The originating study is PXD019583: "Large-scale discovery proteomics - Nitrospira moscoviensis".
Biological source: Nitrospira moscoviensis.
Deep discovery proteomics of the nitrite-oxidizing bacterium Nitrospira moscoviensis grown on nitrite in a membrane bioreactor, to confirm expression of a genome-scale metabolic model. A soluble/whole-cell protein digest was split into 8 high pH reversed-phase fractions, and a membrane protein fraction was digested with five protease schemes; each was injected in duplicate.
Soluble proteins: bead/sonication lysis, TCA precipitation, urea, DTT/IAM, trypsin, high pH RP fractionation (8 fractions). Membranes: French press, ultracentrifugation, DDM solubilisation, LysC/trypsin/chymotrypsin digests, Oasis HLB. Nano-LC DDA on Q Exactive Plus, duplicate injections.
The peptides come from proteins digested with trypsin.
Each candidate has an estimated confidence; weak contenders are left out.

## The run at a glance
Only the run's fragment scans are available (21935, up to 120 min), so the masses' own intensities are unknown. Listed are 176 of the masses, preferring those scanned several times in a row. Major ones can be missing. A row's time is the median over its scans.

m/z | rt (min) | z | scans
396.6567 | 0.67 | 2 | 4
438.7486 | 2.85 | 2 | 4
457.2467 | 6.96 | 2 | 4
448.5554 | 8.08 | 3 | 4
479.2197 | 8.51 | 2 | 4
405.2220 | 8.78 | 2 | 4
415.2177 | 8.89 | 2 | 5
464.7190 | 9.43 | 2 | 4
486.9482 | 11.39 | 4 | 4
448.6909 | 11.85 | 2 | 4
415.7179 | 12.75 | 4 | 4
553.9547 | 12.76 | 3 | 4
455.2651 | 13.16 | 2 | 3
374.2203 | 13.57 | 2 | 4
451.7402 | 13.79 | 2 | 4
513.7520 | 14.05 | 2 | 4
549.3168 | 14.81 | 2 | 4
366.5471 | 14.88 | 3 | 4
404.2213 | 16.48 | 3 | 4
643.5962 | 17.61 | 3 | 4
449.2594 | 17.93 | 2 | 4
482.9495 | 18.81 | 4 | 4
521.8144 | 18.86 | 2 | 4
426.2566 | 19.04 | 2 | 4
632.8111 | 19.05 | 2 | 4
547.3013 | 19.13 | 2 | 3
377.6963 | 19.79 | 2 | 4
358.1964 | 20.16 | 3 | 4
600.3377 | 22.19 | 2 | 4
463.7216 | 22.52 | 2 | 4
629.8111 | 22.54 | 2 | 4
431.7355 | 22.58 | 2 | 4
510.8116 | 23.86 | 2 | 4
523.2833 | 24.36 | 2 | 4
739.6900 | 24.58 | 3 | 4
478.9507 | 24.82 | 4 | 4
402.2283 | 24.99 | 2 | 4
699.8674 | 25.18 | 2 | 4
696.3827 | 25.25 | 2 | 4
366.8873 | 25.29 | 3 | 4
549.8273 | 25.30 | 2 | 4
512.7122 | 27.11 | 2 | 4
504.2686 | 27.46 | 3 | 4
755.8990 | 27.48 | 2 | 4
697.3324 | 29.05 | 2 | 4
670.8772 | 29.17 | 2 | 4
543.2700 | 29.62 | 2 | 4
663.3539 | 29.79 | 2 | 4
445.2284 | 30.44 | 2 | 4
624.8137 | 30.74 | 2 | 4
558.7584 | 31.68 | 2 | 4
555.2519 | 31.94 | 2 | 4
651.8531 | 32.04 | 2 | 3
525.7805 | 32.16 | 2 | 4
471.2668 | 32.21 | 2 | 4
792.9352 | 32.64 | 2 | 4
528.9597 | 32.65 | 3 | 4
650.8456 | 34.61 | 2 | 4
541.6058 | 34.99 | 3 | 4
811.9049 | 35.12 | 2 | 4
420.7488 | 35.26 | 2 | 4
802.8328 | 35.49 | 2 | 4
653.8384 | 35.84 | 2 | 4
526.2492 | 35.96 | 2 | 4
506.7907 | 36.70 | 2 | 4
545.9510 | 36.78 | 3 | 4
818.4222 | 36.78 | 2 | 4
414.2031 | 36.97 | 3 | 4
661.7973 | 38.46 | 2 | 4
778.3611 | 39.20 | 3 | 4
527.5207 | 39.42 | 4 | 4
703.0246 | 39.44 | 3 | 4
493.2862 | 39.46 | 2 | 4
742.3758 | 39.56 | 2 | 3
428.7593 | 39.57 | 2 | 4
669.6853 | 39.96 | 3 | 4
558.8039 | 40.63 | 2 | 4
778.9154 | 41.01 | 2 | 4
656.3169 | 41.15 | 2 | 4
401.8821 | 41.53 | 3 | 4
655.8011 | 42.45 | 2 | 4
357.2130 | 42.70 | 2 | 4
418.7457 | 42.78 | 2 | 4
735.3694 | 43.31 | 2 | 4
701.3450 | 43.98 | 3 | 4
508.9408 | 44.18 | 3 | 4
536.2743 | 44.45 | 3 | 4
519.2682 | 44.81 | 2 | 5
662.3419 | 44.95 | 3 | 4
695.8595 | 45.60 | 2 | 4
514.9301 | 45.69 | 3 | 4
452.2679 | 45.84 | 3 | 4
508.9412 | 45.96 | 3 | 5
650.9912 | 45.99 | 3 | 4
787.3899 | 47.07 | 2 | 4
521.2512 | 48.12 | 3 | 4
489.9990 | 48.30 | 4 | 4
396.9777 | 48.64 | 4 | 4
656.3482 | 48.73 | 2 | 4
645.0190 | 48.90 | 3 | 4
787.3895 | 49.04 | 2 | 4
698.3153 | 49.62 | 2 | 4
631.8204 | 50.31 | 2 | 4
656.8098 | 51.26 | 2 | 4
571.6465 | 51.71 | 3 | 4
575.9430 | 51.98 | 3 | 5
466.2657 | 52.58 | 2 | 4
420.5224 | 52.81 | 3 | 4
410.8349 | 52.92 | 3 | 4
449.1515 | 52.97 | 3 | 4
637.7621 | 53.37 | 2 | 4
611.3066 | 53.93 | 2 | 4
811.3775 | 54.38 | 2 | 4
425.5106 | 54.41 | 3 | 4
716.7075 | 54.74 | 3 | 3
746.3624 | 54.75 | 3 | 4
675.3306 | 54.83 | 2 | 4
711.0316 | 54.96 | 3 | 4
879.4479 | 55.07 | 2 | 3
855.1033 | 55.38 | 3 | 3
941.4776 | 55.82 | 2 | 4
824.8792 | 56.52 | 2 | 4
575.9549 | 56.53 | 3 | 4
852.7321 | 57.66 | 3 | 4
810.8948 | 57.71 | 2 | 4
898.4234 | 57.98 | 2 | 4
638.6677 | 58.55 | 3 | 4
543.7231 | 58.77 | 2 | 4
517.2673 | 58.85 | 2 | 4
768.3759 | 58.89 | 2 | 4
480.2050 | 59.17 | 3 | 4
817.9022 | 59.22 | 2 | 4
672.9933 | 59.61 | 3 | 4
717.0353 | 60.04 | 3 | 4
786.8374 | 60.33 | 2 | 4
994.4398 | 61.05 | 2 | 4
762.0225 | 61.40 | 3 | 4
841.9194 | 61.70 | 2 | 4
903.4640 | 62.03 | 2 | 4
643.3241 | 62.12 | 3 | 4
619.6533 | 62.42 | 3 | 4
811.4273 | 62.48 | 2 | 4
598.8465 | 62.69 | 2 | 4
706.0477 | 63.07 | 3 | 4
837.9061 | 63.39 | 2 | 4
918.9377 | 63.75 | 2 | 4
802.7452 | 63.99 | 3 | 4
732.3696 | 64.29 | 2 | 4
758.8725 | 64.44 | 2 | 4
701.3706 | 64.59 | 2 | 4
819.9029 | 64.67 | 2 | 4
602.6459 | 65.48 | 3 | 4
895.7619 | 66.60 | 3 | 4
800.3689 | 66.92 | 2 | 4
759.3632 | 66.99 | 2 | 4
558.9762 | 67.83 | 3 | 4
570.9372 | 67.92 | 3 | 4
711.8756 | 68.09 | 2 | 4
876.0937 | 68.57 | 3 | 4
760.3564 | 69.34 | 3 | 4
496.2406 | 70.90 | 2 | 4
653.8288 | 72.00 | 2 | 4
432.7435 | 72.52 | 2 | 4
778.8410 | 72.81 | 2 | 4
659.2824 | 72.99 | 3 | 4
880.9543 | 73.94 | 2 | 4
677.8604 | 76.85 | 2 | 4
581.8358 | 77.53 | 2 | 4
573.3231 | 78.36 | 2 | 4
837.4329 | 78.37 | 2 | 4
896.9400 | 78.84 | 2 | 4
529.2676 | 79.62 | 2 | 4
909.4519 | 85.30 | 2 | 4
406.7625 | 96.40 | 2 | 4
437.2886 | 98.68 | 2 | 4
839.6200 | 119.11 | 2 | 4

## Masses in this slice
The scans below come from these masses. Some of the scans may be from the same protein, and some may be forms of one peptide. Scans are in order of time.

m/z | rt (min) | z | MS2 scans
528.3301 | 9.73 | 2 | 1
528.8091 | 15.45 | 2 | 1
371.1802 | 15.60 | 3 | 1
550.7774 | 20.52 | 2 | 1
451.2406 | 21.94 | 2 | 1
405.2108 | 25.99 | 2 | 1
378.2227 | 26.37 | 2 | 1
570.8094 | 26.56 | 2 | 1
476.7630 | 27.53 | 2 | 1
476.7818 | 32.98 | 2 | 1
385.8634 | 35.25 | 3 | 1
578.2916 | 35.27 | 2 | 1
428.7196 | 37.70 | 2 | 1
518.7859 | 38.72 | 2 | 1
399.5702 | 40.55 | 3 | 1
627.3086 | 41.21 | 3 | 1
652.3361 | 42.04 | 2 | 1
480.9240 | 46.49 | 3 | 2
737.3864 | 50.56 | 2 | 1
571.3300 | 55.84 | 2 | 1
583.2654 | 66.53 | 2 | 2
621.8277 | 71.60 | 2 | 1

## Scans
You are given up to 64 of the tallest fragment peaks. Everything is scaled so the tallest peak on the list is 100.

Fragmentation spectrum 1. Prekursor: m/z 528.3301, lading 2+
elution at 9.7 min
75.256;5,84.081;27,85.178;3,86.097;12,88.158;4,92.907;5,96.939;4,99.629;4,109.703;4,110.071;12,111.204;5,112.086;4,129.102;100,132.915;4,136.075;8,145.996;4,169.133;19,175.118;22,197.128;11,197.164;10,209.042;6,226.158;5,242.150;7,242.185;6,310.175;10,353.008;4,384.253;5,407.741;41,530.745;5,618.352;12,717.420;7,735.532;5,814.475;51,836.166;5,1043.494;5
Peptide call: KIPVESVKR (0.99)
Peaks accounted for: imm. K-NH3 at 84.08, imm. L/I at 86.10, imm. R-NH3 at 112.09, y(1) at 175.12, b(2) at 242.19, y(7) 2+ at 407.74, y(5) at 618.35, y(6) at 717.42, y(7) at 814.48

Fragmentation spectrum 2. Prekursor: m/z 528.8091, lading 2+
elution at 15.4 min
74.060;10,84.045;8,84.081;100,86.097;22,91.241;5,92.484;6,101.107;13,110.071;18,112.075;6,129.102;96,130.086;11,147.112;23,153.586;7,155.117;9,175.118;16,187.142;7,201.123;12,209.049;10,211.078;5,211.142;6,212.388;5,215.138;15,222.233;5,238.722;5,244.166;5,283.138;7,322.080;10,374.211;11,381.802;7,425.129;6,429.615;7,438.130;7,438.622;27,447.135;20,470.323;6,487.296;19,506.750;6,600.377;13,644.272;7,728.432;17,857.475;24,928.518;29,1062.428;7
Peptide call: KAEQLIAAGR (0.99)
Peaks accounted for: imm. E-H2O at 84.05, imm. K-NH3 at 84.08, imm. L/I at 86.10, a(1) at 101.11, y(1) at 175.12, y(4) at 374.21, y(5) at 487.30, y(6) at 600.38, y(7) at 728.43, y(8) at 857.48, y(9) at 928.52

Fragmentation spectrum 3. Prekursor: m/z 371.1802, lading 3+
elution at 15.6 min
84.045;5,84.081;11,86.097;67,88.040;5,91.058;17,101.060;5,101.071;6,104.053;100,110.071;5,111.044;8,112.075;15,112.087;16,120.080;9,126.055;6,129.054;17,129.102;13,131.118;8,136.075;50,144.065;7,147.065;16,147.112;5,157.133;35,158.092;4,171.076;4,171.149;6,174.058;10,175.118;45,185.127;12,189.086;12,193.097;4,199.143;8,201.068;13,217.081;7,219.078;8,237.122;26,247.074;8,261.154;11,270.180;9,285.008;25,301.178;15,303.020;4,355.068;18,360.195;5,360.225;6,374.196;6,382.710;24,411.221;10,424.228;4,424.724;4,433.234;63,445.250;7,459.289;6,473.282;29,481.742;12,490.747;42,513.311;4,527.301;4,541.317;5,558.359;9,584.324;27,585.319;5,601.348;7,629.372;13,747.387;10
Peptide call: MDTYGNVRR (0.99)
Peaks accounted for: imm. D at 88.04, imm. M at 104.05, imm. R-NH3 at 112.09, imm. Y at 136.08, y(1)-NH3 at 158.09, y(1) at 175.12, int. DT-CO at 189.09, int. DT at 217.08, a(2) at 219.08, b(2) at 247.07, y(5) 2+ at 301.18, y(6)-NH3 2+ at 374.20, y(6) 2+ at 382.71, y(7)-H2O 2+ at 424.23, y(7)-NH3 2+ at 424.72, y(7) 2+ at 433.23, y(8)-H2O 2+ at 481.74, y(8) 2+ at 490.75, y(4)-NH3 at 527.30, y(5)-NH3 at 584.32, y(5) at 601.35, y(6)-NH3 at 747.39

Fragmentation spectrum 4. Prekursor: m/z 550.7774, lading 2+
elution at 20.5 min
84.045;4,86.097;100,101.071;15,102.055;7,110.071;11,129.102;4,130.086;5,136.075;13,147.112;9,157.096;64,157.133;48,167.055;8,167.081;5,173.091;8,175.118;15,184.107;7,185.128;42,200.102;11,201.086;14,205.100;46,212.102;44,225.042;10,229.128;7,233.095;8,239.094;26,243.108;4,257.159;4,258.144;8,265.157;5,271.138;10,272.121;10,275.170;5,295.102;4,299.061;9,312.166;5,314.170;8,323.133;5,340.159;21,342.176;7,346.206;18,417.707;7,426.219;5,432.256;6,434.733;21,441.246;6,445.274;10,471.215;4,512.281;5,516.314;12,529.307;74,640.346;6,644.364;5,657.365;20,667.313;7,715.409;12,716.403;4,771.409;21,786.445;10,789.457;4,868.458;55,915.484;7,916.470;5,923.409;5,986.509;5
Peptide call: TMPNQPSAVR (0.99)
Peaks accounted for: imm. Q-NH3 at 84.05, imm. Q at 101.07, y(1) at 175.12, a(2) at 205.10, b(2) at 233.10, y(2)-NH3 at 257.16, int. SAV at 258.14, y(5) 2+ at 265.16, int. PNQ at 340.16, y(8)-NH3 2+ at 426.22, y(4) at 432.26, y(8) 2+ at 434.73, y(5)-NH3 at 512.28, y(5) at 529.31, y(6) at 657.37, y(7) at 771.41, y(8) at 868.46

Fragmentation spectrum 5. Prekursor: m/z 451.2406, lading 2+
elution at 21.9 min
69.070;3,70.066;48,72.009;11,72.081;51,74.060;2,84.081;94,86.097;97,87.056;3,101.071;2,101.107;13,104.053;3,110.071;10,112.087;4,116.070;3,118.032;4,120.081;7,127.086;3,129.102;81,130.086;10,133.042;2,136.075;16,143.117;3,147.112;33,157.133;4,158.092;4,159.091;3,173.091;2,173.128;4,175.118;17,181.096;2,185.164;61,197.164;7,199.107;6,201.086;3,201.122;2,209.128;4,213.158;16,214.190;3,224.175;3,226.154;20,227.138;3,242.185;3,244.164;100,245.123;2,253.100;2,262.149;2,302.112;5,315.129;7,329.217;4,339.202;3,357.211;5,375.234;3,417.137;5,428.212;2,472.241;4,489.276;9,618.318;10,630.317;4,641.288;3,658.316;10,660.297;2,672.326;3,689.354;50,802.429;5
Peptide call: KIDWDPK (0.95)
Peaks accounted for: imm. P at 70.07, imm. K-NH3 at 84.08, imm. L/I at 86.10, a(1) at 101.11, y(1)-H2O at 129.10, y(1)-NH3 at 130.09, y(1) at 147.11, imm. W at 159.09, a(2) at 214.19, b(2)-H2O at 224.18, y(2)-H2O at 226.15, y(2)-NH3 at 227.14, b(2) at 242.19, y(2) at 244.16, a(3) at 329.22, b(3)-H2O at 339.20, b(3) at 357.21, int. DWD at 417.14, a(5) at 630.32, b(5)-NH3 at 641.29, b(5) at 658.32, y(5) at 660.30
Further peaks fit a co-eluting peptide: VIAENLSR, 2+, precursor 451.26. Ions: y(1) at 175.12, b(2) at 213.16, y(2) at 262.15, y(3) at 375.23, y(4) at 489.28, y(5) at 618.32, y(6) at 689.35

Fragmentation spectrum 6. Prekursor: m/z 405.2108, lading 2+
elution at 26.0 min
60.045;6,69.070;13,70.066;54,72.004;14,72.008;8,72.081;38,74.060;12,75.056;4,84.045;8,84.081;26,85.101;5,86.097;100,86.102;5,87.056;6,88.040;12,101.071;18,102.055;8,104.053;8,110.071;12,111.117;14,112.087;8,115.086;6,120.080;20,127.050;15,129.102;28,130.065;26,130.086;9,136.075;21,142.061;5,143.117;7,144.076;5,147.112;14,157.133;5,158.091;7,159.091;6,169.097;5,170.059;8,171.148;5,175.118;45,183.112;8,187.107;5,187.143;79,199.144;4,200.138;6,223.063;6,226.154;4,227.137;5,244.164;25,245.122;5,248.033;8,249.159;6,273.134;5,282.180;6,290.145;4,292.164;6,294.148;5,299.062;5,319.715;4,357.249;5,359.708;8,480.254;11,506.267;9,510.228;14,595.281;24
Peptide call: TIDAFSR (0.90)
Peaks accounted for: imm. S at 60.05, a(1) at 74.06, imm. L/I at 86.10, imm. D at 88.04, imm. R-NH3 at 112.09, imm. F at 120.08, y(1)-NH3 at 158.09, y(1) at 175.12, a(2) at 187.14, y(2)-NH3 at 245.12, y(4) at 480.25, y(5) at 595.28

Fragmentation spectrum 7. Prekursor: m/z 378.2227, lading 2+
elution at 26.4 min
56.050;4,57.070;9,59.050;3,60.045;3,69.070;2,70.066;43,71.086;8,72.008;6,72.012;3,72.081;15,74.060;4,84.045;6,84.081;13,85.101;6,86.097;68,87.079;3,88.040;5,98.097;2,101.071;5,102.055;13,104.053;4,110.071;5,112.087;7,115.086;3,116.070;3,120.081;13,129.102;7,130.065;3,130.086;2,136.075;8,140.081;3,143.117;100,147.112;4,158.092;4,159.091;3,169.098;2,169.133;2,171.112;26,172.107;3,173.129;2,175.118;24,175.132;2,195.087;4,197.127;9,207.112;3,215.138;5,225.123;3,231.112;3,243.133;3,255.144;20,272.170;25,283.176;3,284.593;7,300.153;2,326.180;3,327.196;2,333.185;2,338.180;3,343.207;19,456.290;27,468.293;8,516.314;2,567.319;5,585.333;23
Peptide call: GLELAPR (0.98)
Peaks accounted for: imm. P at 70.07, imm. E-H2O at 84.05, imm. L/I at 86.10, imm. E at 102.06, imm. R-NH3 at 112.09, a(2) at 143.12, y(1)-NH3 at 158.09, int. AP at 169.10, b(2) at 171.11, y(1) at 175.12, int. LE-CO at 215.14, int. LE-H2O at 225.12, int. LE at 243.13, y(2)-NH3 at 255.14, y(2) at 272.17, b(3) at 300.15, y(3)-NH3 at 326.18, y(3) at 343.21, y(4) at 456.29, y(5)-H2O at 567.32, y(5) at 585.33

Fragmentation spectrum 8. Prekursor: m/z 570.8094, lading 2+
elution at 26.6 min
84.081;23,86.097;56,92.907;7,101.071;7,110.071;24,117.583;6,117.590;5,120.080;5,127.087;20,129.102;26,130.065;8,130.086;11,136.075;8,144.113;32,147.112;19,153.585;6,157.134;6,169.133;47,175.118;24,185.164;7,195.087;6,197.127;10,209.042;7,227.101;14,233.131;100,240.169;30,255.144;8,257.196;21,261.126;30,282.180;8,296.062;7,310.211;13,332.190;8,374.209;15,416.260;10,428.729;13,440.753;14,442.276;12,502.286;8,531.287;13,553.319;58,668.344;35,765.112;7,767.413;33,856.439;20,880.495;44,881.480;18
Peptide call: M(ox)ILVDHQIR (0.99)
Peaks accounted for: imm. L/I at 86.10, imm. Q at 101.07, imm. H at 110.07, y(1) at 175.12, b(2)-CH4SO at 197.13, a(2) at 233.13, b(2) at 261.13, b(3)-CH4SO at 310.21, b(3) at 374.21, y(3) at 416.26, y(7) 2+ at 440.75, y(4) at 553.32, y(5) at 668.34, y(6) at 767.41, y(7) at 880.50

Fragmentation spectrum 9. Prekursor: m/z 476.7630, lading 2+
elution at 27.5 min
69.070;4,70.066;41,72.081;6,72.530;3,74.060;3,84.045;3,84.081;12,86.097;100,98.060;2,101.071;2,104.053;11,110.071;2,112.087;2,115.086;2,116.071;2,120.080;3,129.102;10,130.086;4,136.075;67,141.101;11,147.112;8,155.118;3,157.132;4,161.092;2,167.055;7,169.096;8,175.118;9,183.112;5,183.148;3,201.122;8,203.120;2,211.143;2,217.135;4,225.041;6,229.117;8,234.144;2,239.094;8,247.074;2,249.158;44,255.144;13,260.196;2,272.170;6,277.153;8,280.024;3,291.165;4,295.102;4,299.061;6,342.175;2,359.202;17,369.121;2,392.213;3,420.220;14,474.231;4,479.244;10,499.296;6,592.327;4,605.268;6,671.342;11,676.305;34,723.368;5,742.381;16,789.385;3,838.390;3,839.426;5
Peptide call: IPAGDNLPR (0.99)
Peaks accounted for: imm. P at 70.07, imm. L/I at 86.10, imm. R-NH3 at 112.09, y(1) at 175.12, a(2) at 183.15, b(2) at 211.14, y(2)-NH3 at 255.14, y(2) at 272.17, y(8) 2+ at 420.22, y(4) at 499.30, y(6) at 671.34, y(7) at 742.38, y(8) at 839.43
Further peaks fit a co-eluting peptide: YIAMDSPR, 2+, precursor 476.73. Ions: b(2) at 277.15, y(3) at 359.20, y(4) at 474.23, y(5) at 605.27, y(6) at 676.31, y(7) at 789.39

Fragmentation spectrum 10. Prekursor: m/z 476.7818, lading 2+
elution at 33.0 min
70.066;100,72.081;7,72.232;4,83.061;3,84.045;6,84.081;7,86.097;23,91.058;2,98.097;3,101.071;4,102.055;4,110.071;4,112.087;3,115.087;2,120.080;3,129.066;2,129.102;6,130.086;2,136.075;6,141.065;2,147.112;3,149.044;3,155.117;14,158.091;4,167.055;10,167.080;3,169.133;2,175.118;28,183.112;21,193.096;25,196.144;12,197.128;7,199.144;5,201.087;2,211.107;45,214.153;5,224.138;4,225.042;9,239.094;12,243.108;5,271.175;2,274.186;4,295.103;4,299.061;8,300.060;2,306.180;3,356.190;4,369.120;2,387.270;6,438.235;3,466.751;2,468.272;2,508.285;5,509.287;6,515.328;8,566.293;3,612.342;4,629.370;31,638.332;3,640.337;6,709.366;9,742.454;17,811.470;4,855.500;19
Peptide call: TAQPALVPR (0.40)
Peaks accounted for: imm. P at 70.07, imm. V at 72.08, imm. Q-NH3 at 84.05, imm. L/I at 86.10, imm. Q at 101.07, imm. R-NH3 at 112.09, y(1)-NH3 at 158.09, y(1) at 175.12, p-NH3 2+ at 468.27

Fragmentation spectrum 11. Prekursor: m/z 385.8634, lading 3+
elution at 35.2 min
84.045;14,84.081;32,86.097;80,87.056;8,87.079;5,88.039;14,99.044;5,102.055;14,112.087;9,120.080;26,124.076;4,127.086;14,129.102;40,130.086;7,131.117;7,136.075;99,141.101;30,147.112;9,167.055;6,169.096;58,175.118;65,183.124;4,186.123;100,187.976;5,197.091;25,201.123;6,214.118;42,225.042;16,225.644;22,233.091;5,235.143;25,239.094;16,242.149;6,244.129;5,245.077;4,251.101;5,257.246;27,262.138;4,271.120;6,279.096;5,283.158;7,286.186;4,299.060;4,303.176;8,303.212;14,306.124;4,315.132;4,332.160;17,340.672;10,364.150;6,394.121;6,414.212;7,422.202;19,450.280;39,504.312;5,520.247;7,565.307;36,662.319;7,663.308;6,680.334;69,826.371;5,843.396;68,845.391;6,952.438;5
Peptide call: VNVYDDFKR (0.99)
Peaks accounted for: imm. K-NH3 at 84.08, imm. N at 87.06, imm. D at 88.04, imm. R-NH3 at 112.09, imm. F at 120.08, imm. Y at 136.08, y(1) at 175.12, a(2) at 186.12, b(2)-NH3 at 197.09, b(2) at 214.12, y(3) 2+ at 225.64, int. YD-CO at 251.10, int. YD at 279.10, y(4) 2+ at 283.16, y(2)-NH3 at 286.19, y(2) at 303.21, y(5)-NH3 2+ at 332.16, y(5) 2+ at 340.67, int. YDD at 394.12, y(6) 2+ at 422.20, y(3) at 450.28, y(8)-NH3 2+ at 520.25, y(4) at 565.31, y(5)-H2O at 662.32, y(5)-NH3 at 663.31, y(5) at 680.33, y(6)-NH3 at 826.37, y(6) at 843.40

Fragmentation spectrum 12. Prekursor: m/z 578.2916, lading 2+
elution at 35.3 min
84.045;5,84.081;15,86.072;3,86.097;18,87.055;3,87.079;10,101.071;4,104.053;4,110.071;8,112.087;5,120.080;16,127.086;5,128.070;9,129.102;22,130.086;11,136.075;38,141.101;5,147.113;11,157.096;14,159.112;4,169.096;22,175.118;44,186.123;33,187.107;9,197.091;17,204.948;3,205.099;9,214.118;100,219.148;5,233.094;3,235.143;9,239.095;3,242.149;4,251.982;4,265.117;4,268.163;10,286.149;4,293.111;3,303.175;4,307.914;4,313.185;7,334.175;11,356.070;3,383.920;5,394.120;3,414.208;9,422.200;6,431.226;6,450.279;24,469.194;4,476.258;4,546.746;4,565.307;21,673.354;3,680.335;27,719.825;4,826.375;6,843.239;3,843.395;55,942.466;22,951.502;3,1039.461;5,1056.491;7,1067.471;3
The same neutral mass as scan 11, at another charge and at about the same time. The peaks in common include scan 11's b(2), y(1), y(3), y(4), y(5), y(6) and y(6) 2+.
Peptide call: VNVYDDFKR (0.99)
Peaks accounted for: imm. K-NH3 at 84.08, imm. N at 87.06, imm. R-NH3 at 112.09, imm. F at 120.08, imm. Y at 136.08, y(1) at 175.12, a(2) at 186.12, b(2)-NH3 at 197.09, b(2) at 214.12, b(3) at 313.19, int. YDD at 394.12, y(6) 2+ at 422.20, y(3) at 450.28, y(4) at 565.31, y(5) at 680.34, y(6)-NH3 at 826.38, y(6) at 843.40, y(7) at 942.47

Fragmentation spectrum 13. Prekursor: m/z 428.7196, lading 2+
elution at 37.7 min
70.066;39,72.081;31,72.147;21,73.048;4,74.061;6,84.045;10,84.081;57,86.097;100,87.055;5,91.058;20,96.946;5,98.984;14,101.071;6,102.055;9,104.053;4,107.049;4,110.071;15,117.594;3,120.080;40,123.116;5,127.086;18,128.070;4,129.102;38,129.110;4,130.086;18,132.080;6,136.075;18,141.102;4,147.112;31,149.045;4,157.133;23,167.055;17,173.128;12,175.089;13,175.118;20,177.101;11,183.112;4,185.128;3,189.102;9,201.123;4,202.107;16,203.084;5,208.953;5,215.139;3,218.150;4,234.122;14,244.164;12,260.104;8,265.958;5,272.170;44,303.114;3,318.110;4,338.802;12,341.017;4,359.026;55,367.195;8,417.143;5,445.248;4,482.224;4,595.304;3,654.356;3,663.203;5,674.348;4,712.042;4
Peptide call: AMGLPDPR (0.85)
Peaks accounted for: imm. P at 70.07, imm. L/I at 86.10, imm. M at 104.05, a(2) at 175.09, y(1) at 175.12, b(2) at 203.08, b(3) at 260.10, y(2) at 272.17, y(6) at 654.36

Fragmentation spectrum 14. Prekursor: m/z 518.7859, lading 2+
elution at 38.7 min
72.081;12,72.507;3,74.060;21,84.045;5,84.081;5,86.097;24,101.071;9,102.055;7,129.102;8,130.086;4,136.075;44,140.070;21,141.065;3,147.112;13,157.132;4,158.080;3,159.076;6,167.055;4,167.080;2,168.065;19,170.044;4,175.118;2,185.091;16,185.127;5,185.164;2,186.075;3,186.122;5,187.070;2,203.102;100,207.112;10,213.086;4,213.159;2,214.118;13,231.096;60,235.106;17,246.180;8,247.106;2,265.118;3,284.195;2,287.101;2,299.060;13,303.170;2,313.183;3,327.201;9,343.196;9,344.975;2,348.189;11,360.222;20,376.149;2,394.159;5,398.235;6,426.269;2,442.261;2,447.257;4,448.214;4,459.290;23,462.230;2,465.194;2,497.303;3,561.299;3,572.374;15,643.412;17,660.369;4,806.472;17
Peptide call: TEYAIVNVK (0.99)
Peaks accounted for: imm. V at 72.08, a(1) at 74.06, imm. E-H2O at 84.05, imm. K-NH3 at 84.08, imm. L/I at 86.10, imm. E at 102.06, y(1)-H2O at 129.10, y(1)-NH3 at 130.09, imm. Y at 136.08, y(1) at 147.11, int. AI-CO at 157.13, int. AI at 185.13, int. IV-CO at 185.16, int. VN-CO at 186.12, a(2) at 203.10, int. YA-CO at 207.11, b(2)-H2O at 213.09, int. IV at 213.16, int. VN at 214.12, b(2) at 231.10, int. YA at 235.11, y(2) at 246.18, int. AIV at 284.20, int. VNV at 313.18, int. IVN at 327.20, y(3)-NH3 at 343.20, int. YAI at 348.19, y(3) at 360.22, b(3)-H2O at 376.15, b(3) at 394.16, int. AIVN at 398.24, int. IVNV at 426.27, y(4)-NH3 at 442.26, int. YAIV at 447.26, y(4) at 459.29, b(4) at 465.19, y(5) at 572.37, y(6) at 643.41, y(7) at 806.47

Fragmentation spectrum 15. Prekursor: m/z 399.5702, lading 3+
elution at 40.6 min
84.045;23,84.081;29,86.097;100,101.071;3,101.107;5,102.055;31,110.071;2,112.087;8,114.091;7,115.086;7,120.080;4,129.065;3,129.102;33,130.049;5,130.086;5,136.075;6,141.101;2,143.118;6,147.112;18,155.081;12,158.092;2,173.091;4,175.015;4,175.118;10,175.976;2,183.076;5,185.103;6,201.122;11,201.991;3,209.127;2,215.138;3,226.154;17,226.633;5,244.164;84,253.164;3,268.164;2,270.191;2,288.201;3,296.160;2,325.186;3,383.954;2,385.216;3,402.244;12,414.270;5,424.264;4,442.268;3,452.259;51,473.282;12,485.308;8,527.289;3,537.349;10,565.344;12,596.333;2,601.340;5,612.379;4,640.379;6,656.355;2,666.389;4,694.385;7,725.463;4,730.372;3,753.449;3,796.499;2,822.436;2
Peptide call: EALRIEAGIPK (0.99)
Peaks accounted for: imm. E-H2O at 84.05, imm. K-NH3 at 84.08, imm. L/I at 86.10, int. AG-CO at 101.07, imm. K at 101.11, a(1) at 102.06, imm. R-NH3 at 112.09, int. AG at 129.07, y(1)-H2O at 129.10, y(1)-NH3 at 130.09, y(1) at 147.11, a(2) at 173.09, b(2)-H2O at 183.08, y(2)-H2O at 226.15, b(4)-H2O 2+ at 226.63, y(2) at 244.16, int. GIP at 268.16, int. LR at 270.19, b(3)-H2O at 296.16, y(4) at 414.27, y(8) 2+ at 442.27, b(4)-H2O at 452.26, y(5) at 485.31, b(5)-H2O at 565.34, y(6)-H2O at 596.33, b(6)-H2O at 694.39, b(8)-H2O at 822.44
Further peaks fit a co-eluting peptide: DLKIEGAANLR, 3+, precursor 400.56. Ions: y(1) at 175.12, y(2) at 288.20, y(3) at 402.24, y(4) at 473.28, y(6) at 601.34, b(6) at 656.36

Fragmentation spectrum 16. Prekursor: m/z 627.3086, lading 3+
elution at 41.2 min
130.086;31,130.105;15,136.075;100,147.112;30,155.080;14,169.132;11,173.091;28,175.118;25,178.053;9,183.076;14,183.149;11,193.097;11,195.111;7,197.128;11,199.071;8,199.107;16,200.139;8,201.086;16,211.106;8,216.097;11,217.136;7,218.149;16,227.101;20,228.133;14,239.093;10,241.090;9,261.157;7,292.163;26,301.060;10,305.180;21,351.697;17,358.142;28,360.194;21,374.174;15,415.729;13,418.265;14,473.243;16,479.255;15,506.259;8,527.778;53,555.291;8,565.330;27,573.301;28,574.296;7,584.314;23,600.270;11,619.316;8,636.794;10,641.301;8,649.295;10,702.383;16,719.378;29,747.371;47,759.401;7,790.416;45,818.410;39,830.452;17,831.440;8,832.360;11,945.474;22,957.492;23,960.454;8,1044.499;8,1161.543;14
Peptide call: EAYKVQSEN(deam)GAHFLSAK (0.99)
Peaks accounted for: y(1)-NH3 at 130.09, imm. Y at 136.08, y(1) at 147.11, a(2) at 173.09, b(2)-H2O at 183.08, y(2)-H2O at 200.14, b(2) at 201.09, int. QS at 216.10, y(2) at 218.15, int. VQ at 228.13, int. FL at 261.16, int. YK at 292.16, y(3) at 305.18, y(6) 2+ at 351.70, b(6) 2+ at 360.19, y(8) 2+ at 415.73, y(4) at 418.27, y(9) 2+ at 473.24, y(14) 3+ at 506.26, y(5) at 565.33, b(5)-H2O at 573.30, b(5)-NH3 at 574.30, y(12)-NH3 2+ at 636.79, b(12)-H2O 2+ at 649.30, y(6) at 702.38, b(6) at 719.38, y(8) at 830.45, y(9) at 945.47, y(11) at 1161.54

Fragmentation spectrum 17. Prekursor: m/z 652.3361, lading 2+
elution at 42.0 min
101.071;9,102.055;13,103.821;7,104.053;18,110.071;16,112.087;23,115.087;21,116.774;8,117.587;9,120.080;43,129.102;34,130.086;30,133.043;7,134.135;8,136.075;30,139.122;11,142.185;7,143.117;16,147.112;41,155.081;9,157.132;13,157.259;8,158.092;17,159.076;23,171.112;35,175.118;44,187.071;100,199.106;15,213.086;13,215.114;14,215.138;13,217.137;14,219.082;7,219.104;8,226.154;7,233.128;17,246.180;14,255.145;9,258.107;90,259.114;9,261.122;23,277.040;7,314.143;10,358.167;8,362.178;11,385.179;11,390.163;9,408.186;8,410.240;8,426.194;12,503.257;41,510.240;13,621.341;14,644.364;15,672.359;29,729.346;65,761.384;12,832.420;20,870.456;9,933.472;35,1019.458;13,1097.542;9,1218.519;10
Peptide call: DAALTAANQAMVK (0.99)
Peaks accounted for: imm. Q at 101.07, imm. M at 104.05, y(1)-H2O at 129.10, y(1)-NH3 at 130.09, y(1) at 147.11, a(2) at 159.08, b(2) at 187.07, y(2) at 246.18, b(3) at 258.11, int. ANQ at 314.14, int. TAAN at 358.17, int. AANQ at 385.18, y(7) at 761.38, y(8) at 832.42, y(9) at 933.47

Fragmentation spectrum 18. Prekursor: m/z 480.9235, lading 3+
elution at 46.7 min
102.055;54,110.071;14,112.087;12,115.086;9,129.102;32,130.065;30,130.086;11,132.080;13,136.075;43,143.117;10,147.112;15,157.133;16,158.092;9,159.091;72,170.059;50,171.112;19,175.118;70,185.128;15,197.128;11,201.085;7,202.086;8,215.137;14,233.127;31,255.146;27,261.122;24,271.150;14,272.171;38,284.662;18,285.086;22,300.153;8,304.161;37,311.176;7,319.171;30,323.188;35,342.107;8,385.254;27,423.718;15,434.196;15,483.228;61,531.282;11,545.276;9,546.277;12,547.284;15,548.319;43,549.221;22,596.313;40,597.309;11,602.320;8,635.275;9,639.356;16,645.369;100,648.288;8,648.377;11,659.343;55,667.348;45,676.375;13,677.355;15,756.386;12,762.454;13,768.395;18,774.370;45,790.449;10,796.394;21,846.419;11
Peptide call: GGRPDLAEPYLPR (0.99)
Peaks accounted for: imm. E at 102.06, imm. R-NH3 at 112.09, imm. Y at 136.08, y(1)-NH3 at 158.09, y(1) at 175.12, y(2)-NH3 at 255.15, b(3) at 271.15, y(2) at 272.17, int. DLA at 300.15, y(5) 2+ at 323.19, y(3) at 385.25, b(5) at 483.23, y(4) at 548.32, b(6) at 596.31, a(7) at 639.36, y(5) at 645.37, b(7) at 667.35, a(8) at 768.40, b(8) at 796.39

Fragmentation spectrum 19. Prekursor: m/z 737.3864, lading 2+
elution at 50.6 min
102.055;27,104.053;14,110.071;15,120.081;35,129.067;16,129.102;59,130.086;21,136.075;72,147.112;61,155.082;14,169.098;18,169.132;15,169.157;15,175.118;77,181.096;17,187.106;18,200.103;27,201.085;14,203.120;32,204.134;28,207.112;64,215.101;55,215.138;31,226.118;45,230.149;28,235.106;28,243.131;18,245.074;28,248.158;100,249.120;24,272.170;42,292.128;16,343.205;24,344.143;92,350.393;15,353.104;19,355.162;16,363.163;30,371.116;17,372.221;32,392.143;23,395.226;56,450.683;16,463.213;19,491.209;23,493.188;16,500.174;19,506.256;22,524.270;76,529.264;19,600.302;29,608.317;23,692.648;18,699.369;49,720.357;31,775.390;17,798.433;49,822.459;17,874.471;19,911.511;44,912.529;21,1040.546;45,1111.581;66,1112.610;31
Peptide call: AYQAELVVQEAPR (0.99)
Peaks accounted for: imm. E at 102.06, imm. Y at 136.08, y(1) at 175.12, a(2) at 207.11, b(2) at 235.11, y(2) at 272.17, y(3) at 343.21, b(3) at 363.16, y(5) at 600.30, y(6) at 699.37, b(7) at 775.39, y(7) at 798.43, b(8) at 874.47, y(8) at 911.51, y(9) at 1040.55, y(10) at 1111.58

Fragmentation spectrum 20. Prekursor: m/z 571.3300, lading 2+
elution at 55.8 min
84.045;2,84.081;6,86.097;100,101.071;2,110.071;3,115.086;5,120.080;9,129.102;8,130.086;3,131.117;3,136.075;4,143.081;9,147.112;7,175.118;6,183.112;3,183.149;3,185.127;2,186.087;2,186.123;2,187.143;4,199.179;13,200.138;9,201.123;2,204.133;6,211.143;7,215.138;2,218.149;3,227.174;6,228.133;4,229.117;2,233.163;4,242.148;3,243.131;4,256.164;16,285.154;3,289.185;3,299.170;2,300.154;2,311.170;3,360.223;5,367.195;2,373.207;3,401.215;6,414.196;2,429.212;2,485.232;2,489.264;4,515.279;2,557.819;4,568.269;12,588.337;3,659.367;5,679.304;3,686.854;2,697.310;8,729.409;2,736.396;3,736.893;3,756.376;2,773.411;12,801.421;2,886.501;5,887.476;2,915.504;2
Peptide call: AALINAVEAAAK (0.99)
Peaks accounted for: imm. E-H2O at 84.05, imm. K-NH3 at 84.08, imm. L/I at 86.10, a(2) at 115.09, y(1)-H2O at 129.10, y(1)-NH3 at 130.09, b(2) at 143.08, y(1) at 147.11, int. AL at 185.13, int. NA at 186.09, int. LI-CO at 199.18, y(2)-H2O at 200.14, y(2)-NH3 at 201.12, y(2) at 218.15, int. LI at 227.17, int. IN at 228.13, int. VE at 229.12, b(3) at 256.16, int. NAV at 285.15, y(3) at 289.19, int. INA at 299.17, int. AVE at 300.15, y(4) at 360.22, int. NAVE at 414.20, y(5) at 489.26, y(6) at 588.34, y(7) at 659.37, y(8) at 773.41, y(9) at 886.50

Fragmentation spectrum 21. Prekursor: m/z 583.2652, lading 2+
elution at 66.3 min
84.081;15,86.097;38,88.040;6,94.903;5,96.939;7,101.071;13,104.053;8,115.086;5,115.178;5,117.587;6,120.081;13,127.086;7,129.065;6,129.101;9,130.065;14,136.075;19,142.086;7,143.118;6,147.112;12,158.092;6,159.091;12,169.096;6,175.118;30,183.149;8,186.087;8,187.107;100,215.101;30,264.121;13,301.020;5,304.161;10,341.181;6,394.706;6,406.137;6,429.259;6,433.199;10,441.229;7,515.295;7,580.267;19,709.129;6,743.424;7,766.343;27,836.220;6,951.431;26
Peptide call: DVGQWFEER (0.99)
Peaks accounted for: a(1) at 88.04, imm. Q at 101.07, imm. F at 120.08, y(1)-NH3 at 158.09, imm. W at 159.09, y(1) at 175.12, int. GQ at 186.09, a(2) at 187.11, b(2) at 215.10, y(2) at 304.16, y(3) at 433.20, y(4) at 580.27, y(5) at 766.34, y(7) at 951.43

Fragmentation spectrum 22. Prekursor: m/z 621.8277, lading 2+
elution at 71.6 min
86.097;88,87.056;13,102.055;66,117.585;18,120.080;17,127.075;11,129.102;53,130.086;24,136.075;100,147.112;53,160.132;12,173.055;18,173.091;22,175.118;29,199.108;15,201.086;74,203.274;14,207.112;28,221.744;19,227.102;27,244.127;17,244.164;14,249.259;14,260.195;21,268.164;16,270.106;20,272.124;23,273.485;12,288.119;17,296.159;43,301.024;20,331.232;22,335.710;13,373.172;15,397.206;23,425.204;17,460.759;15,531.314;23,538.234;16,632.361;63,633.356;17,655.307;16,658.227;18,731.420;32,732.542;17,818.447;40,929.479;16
Peptide call: (pyro)-QLAESVTAEALK (0.99)
Peaks accounted for: imm. L/I at 86.10, imm. E at 102.06, y(1)-H2O at 129.10, y(1)-NH3 at 130.09, y(1) at 147.11, b(2)-H2O at 207.11, y(2) at 260.20, a(3) at 268.16, int. AES-H2O at 270.11, int. AEA at 272.12, int. AES at 288.12, b(3) at 296.16, y(3) at 331.23, int. TAEA at 373.17, a(4) at 397.21, b(4) at 425.20, y(5) at 531.31, y(6) at 632.36, y(7) at 731.42, y(8) at 818.45, y(9)-H2O at 929.48

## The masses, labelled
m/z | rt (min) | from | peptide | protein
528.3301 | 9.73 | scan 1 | KIPVESVKR | secD
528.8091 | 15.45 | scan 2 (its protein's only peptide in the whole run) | KAEQLIAAGR | rluB (rests on one peptide)
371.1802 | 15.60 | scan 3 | MDTYGNVRR | Putative Aminomethyltransferase, glycine cleavage system T protein (A0A0K2G8U3)
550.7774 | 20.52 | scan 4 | TMPNQPSAVR | proC
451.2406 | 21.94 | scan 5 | KIDWDPK | DUF3047 domain-containing protein (A0A0K2GGH3)
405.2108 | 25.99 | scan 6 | TIDAFSR | histidine kinase (A0A0K2GEP9)
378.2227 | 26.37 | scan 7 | GLELAPR | FlgO domain-containing protein (A0A0K2G9I6)
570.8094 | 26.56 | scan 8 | M(ox)ILVDHQIR | Putative dCTP deaminase (A0A0K2GHR9)
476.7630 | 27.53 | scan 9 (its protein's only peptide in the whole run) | IPAGDNLPR | Putative Nudix hydrolase, MutT family (A0A0K2GCZ2) (rests on one peptide)
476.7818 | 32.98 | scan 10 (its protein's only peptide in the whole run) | TAQPALVPR (only a guess) | Oxygen sensor histidine kinase NreB (A0A0K2GHF8), if the peptide is right (rests on one peptide)
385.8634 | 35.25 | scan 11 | VNVYDDFKR | DUF3047 domain-containing protein (A0A0K2GGH3)
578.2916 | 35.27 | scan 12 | VNVYDDFKR | DUF3047 domain-containing protein (A0A0K2GGH3)
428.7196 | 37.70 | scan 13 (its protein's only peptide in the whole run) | AMGLPDPR | plsY (rests on one peptide)
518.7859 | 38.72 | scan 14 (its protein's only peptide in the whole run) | TEYAIVNVK | rplO (rests on one peptide)
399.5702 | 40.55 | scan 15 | EALRIEAGIPK | Putative Aminomethyltransferase, glycine cleavage system T protein (A0A0K2G8U3)
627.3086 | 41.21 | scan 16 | EAYKVQSEN(deam)GAHFLSAK | DUF3047 domain-containing protein (A0A0K2GGH3)
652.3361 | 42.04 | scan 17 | DAALTAANQAMVK | histidine kinase (A0A0K2GEP9)
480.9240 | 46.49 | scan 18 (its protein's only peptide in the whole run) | GGRPDLAEPYLPR | AB hydrolase-1 domain-containing protein (A0A0K2GH09) (rests on one peptide)
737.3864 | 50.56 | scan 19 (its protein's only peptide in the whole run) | AYQAELVVQEAPR | degP (rests on one peptide)
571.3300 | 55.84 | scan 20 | AALINAVEAAAK | proC
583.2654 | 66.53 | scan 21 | DVGQWFEER | DUF3047 domain-containing protein (A0A0K2GGH3)
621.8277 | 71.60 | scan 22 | (pyro)-QLAESVTAEALK | FlgO domain-containing protein (A0A0K2G9I6)

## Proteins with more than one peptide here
- Scans 3 and 15: 2 peptides of Putative Aminomethyltransferase, glycine cleavage system T protein (NITMOv2_0944, A0A0K2G8U3). These scans cover residues 242-252 and 289-297 of its 373 residues.
- Scans 4 and 20: 2 peptides of Pyrroline-5-carboxylate reductase (proC, A0A0K2G8X8). These scans cover residues 122-131 and 254-265 of its 272 residues.
- Scans 5, 11, 12, 16 and 21: 4 peptides of DUF3047 domain-containing protein (NITMOv2_3649, A0A0K2GGH3). These scans cover residues 63-79, 89-95 and 166-183 of its 217 residues.
- Scans 6 and 17: 2 peptides of histidine kinase (NITMOv2_2680, A0A0K2GEP9). These scans cover residues 402-414 and 443-449 of its 650 residues.
- Scans 7 and 22: 2 peptides of FlgO domain-containing protein (NITMOv2_1088, A0A0K2G9I6). These scans cover residues 36-47 and 263-269 of its 322 residues.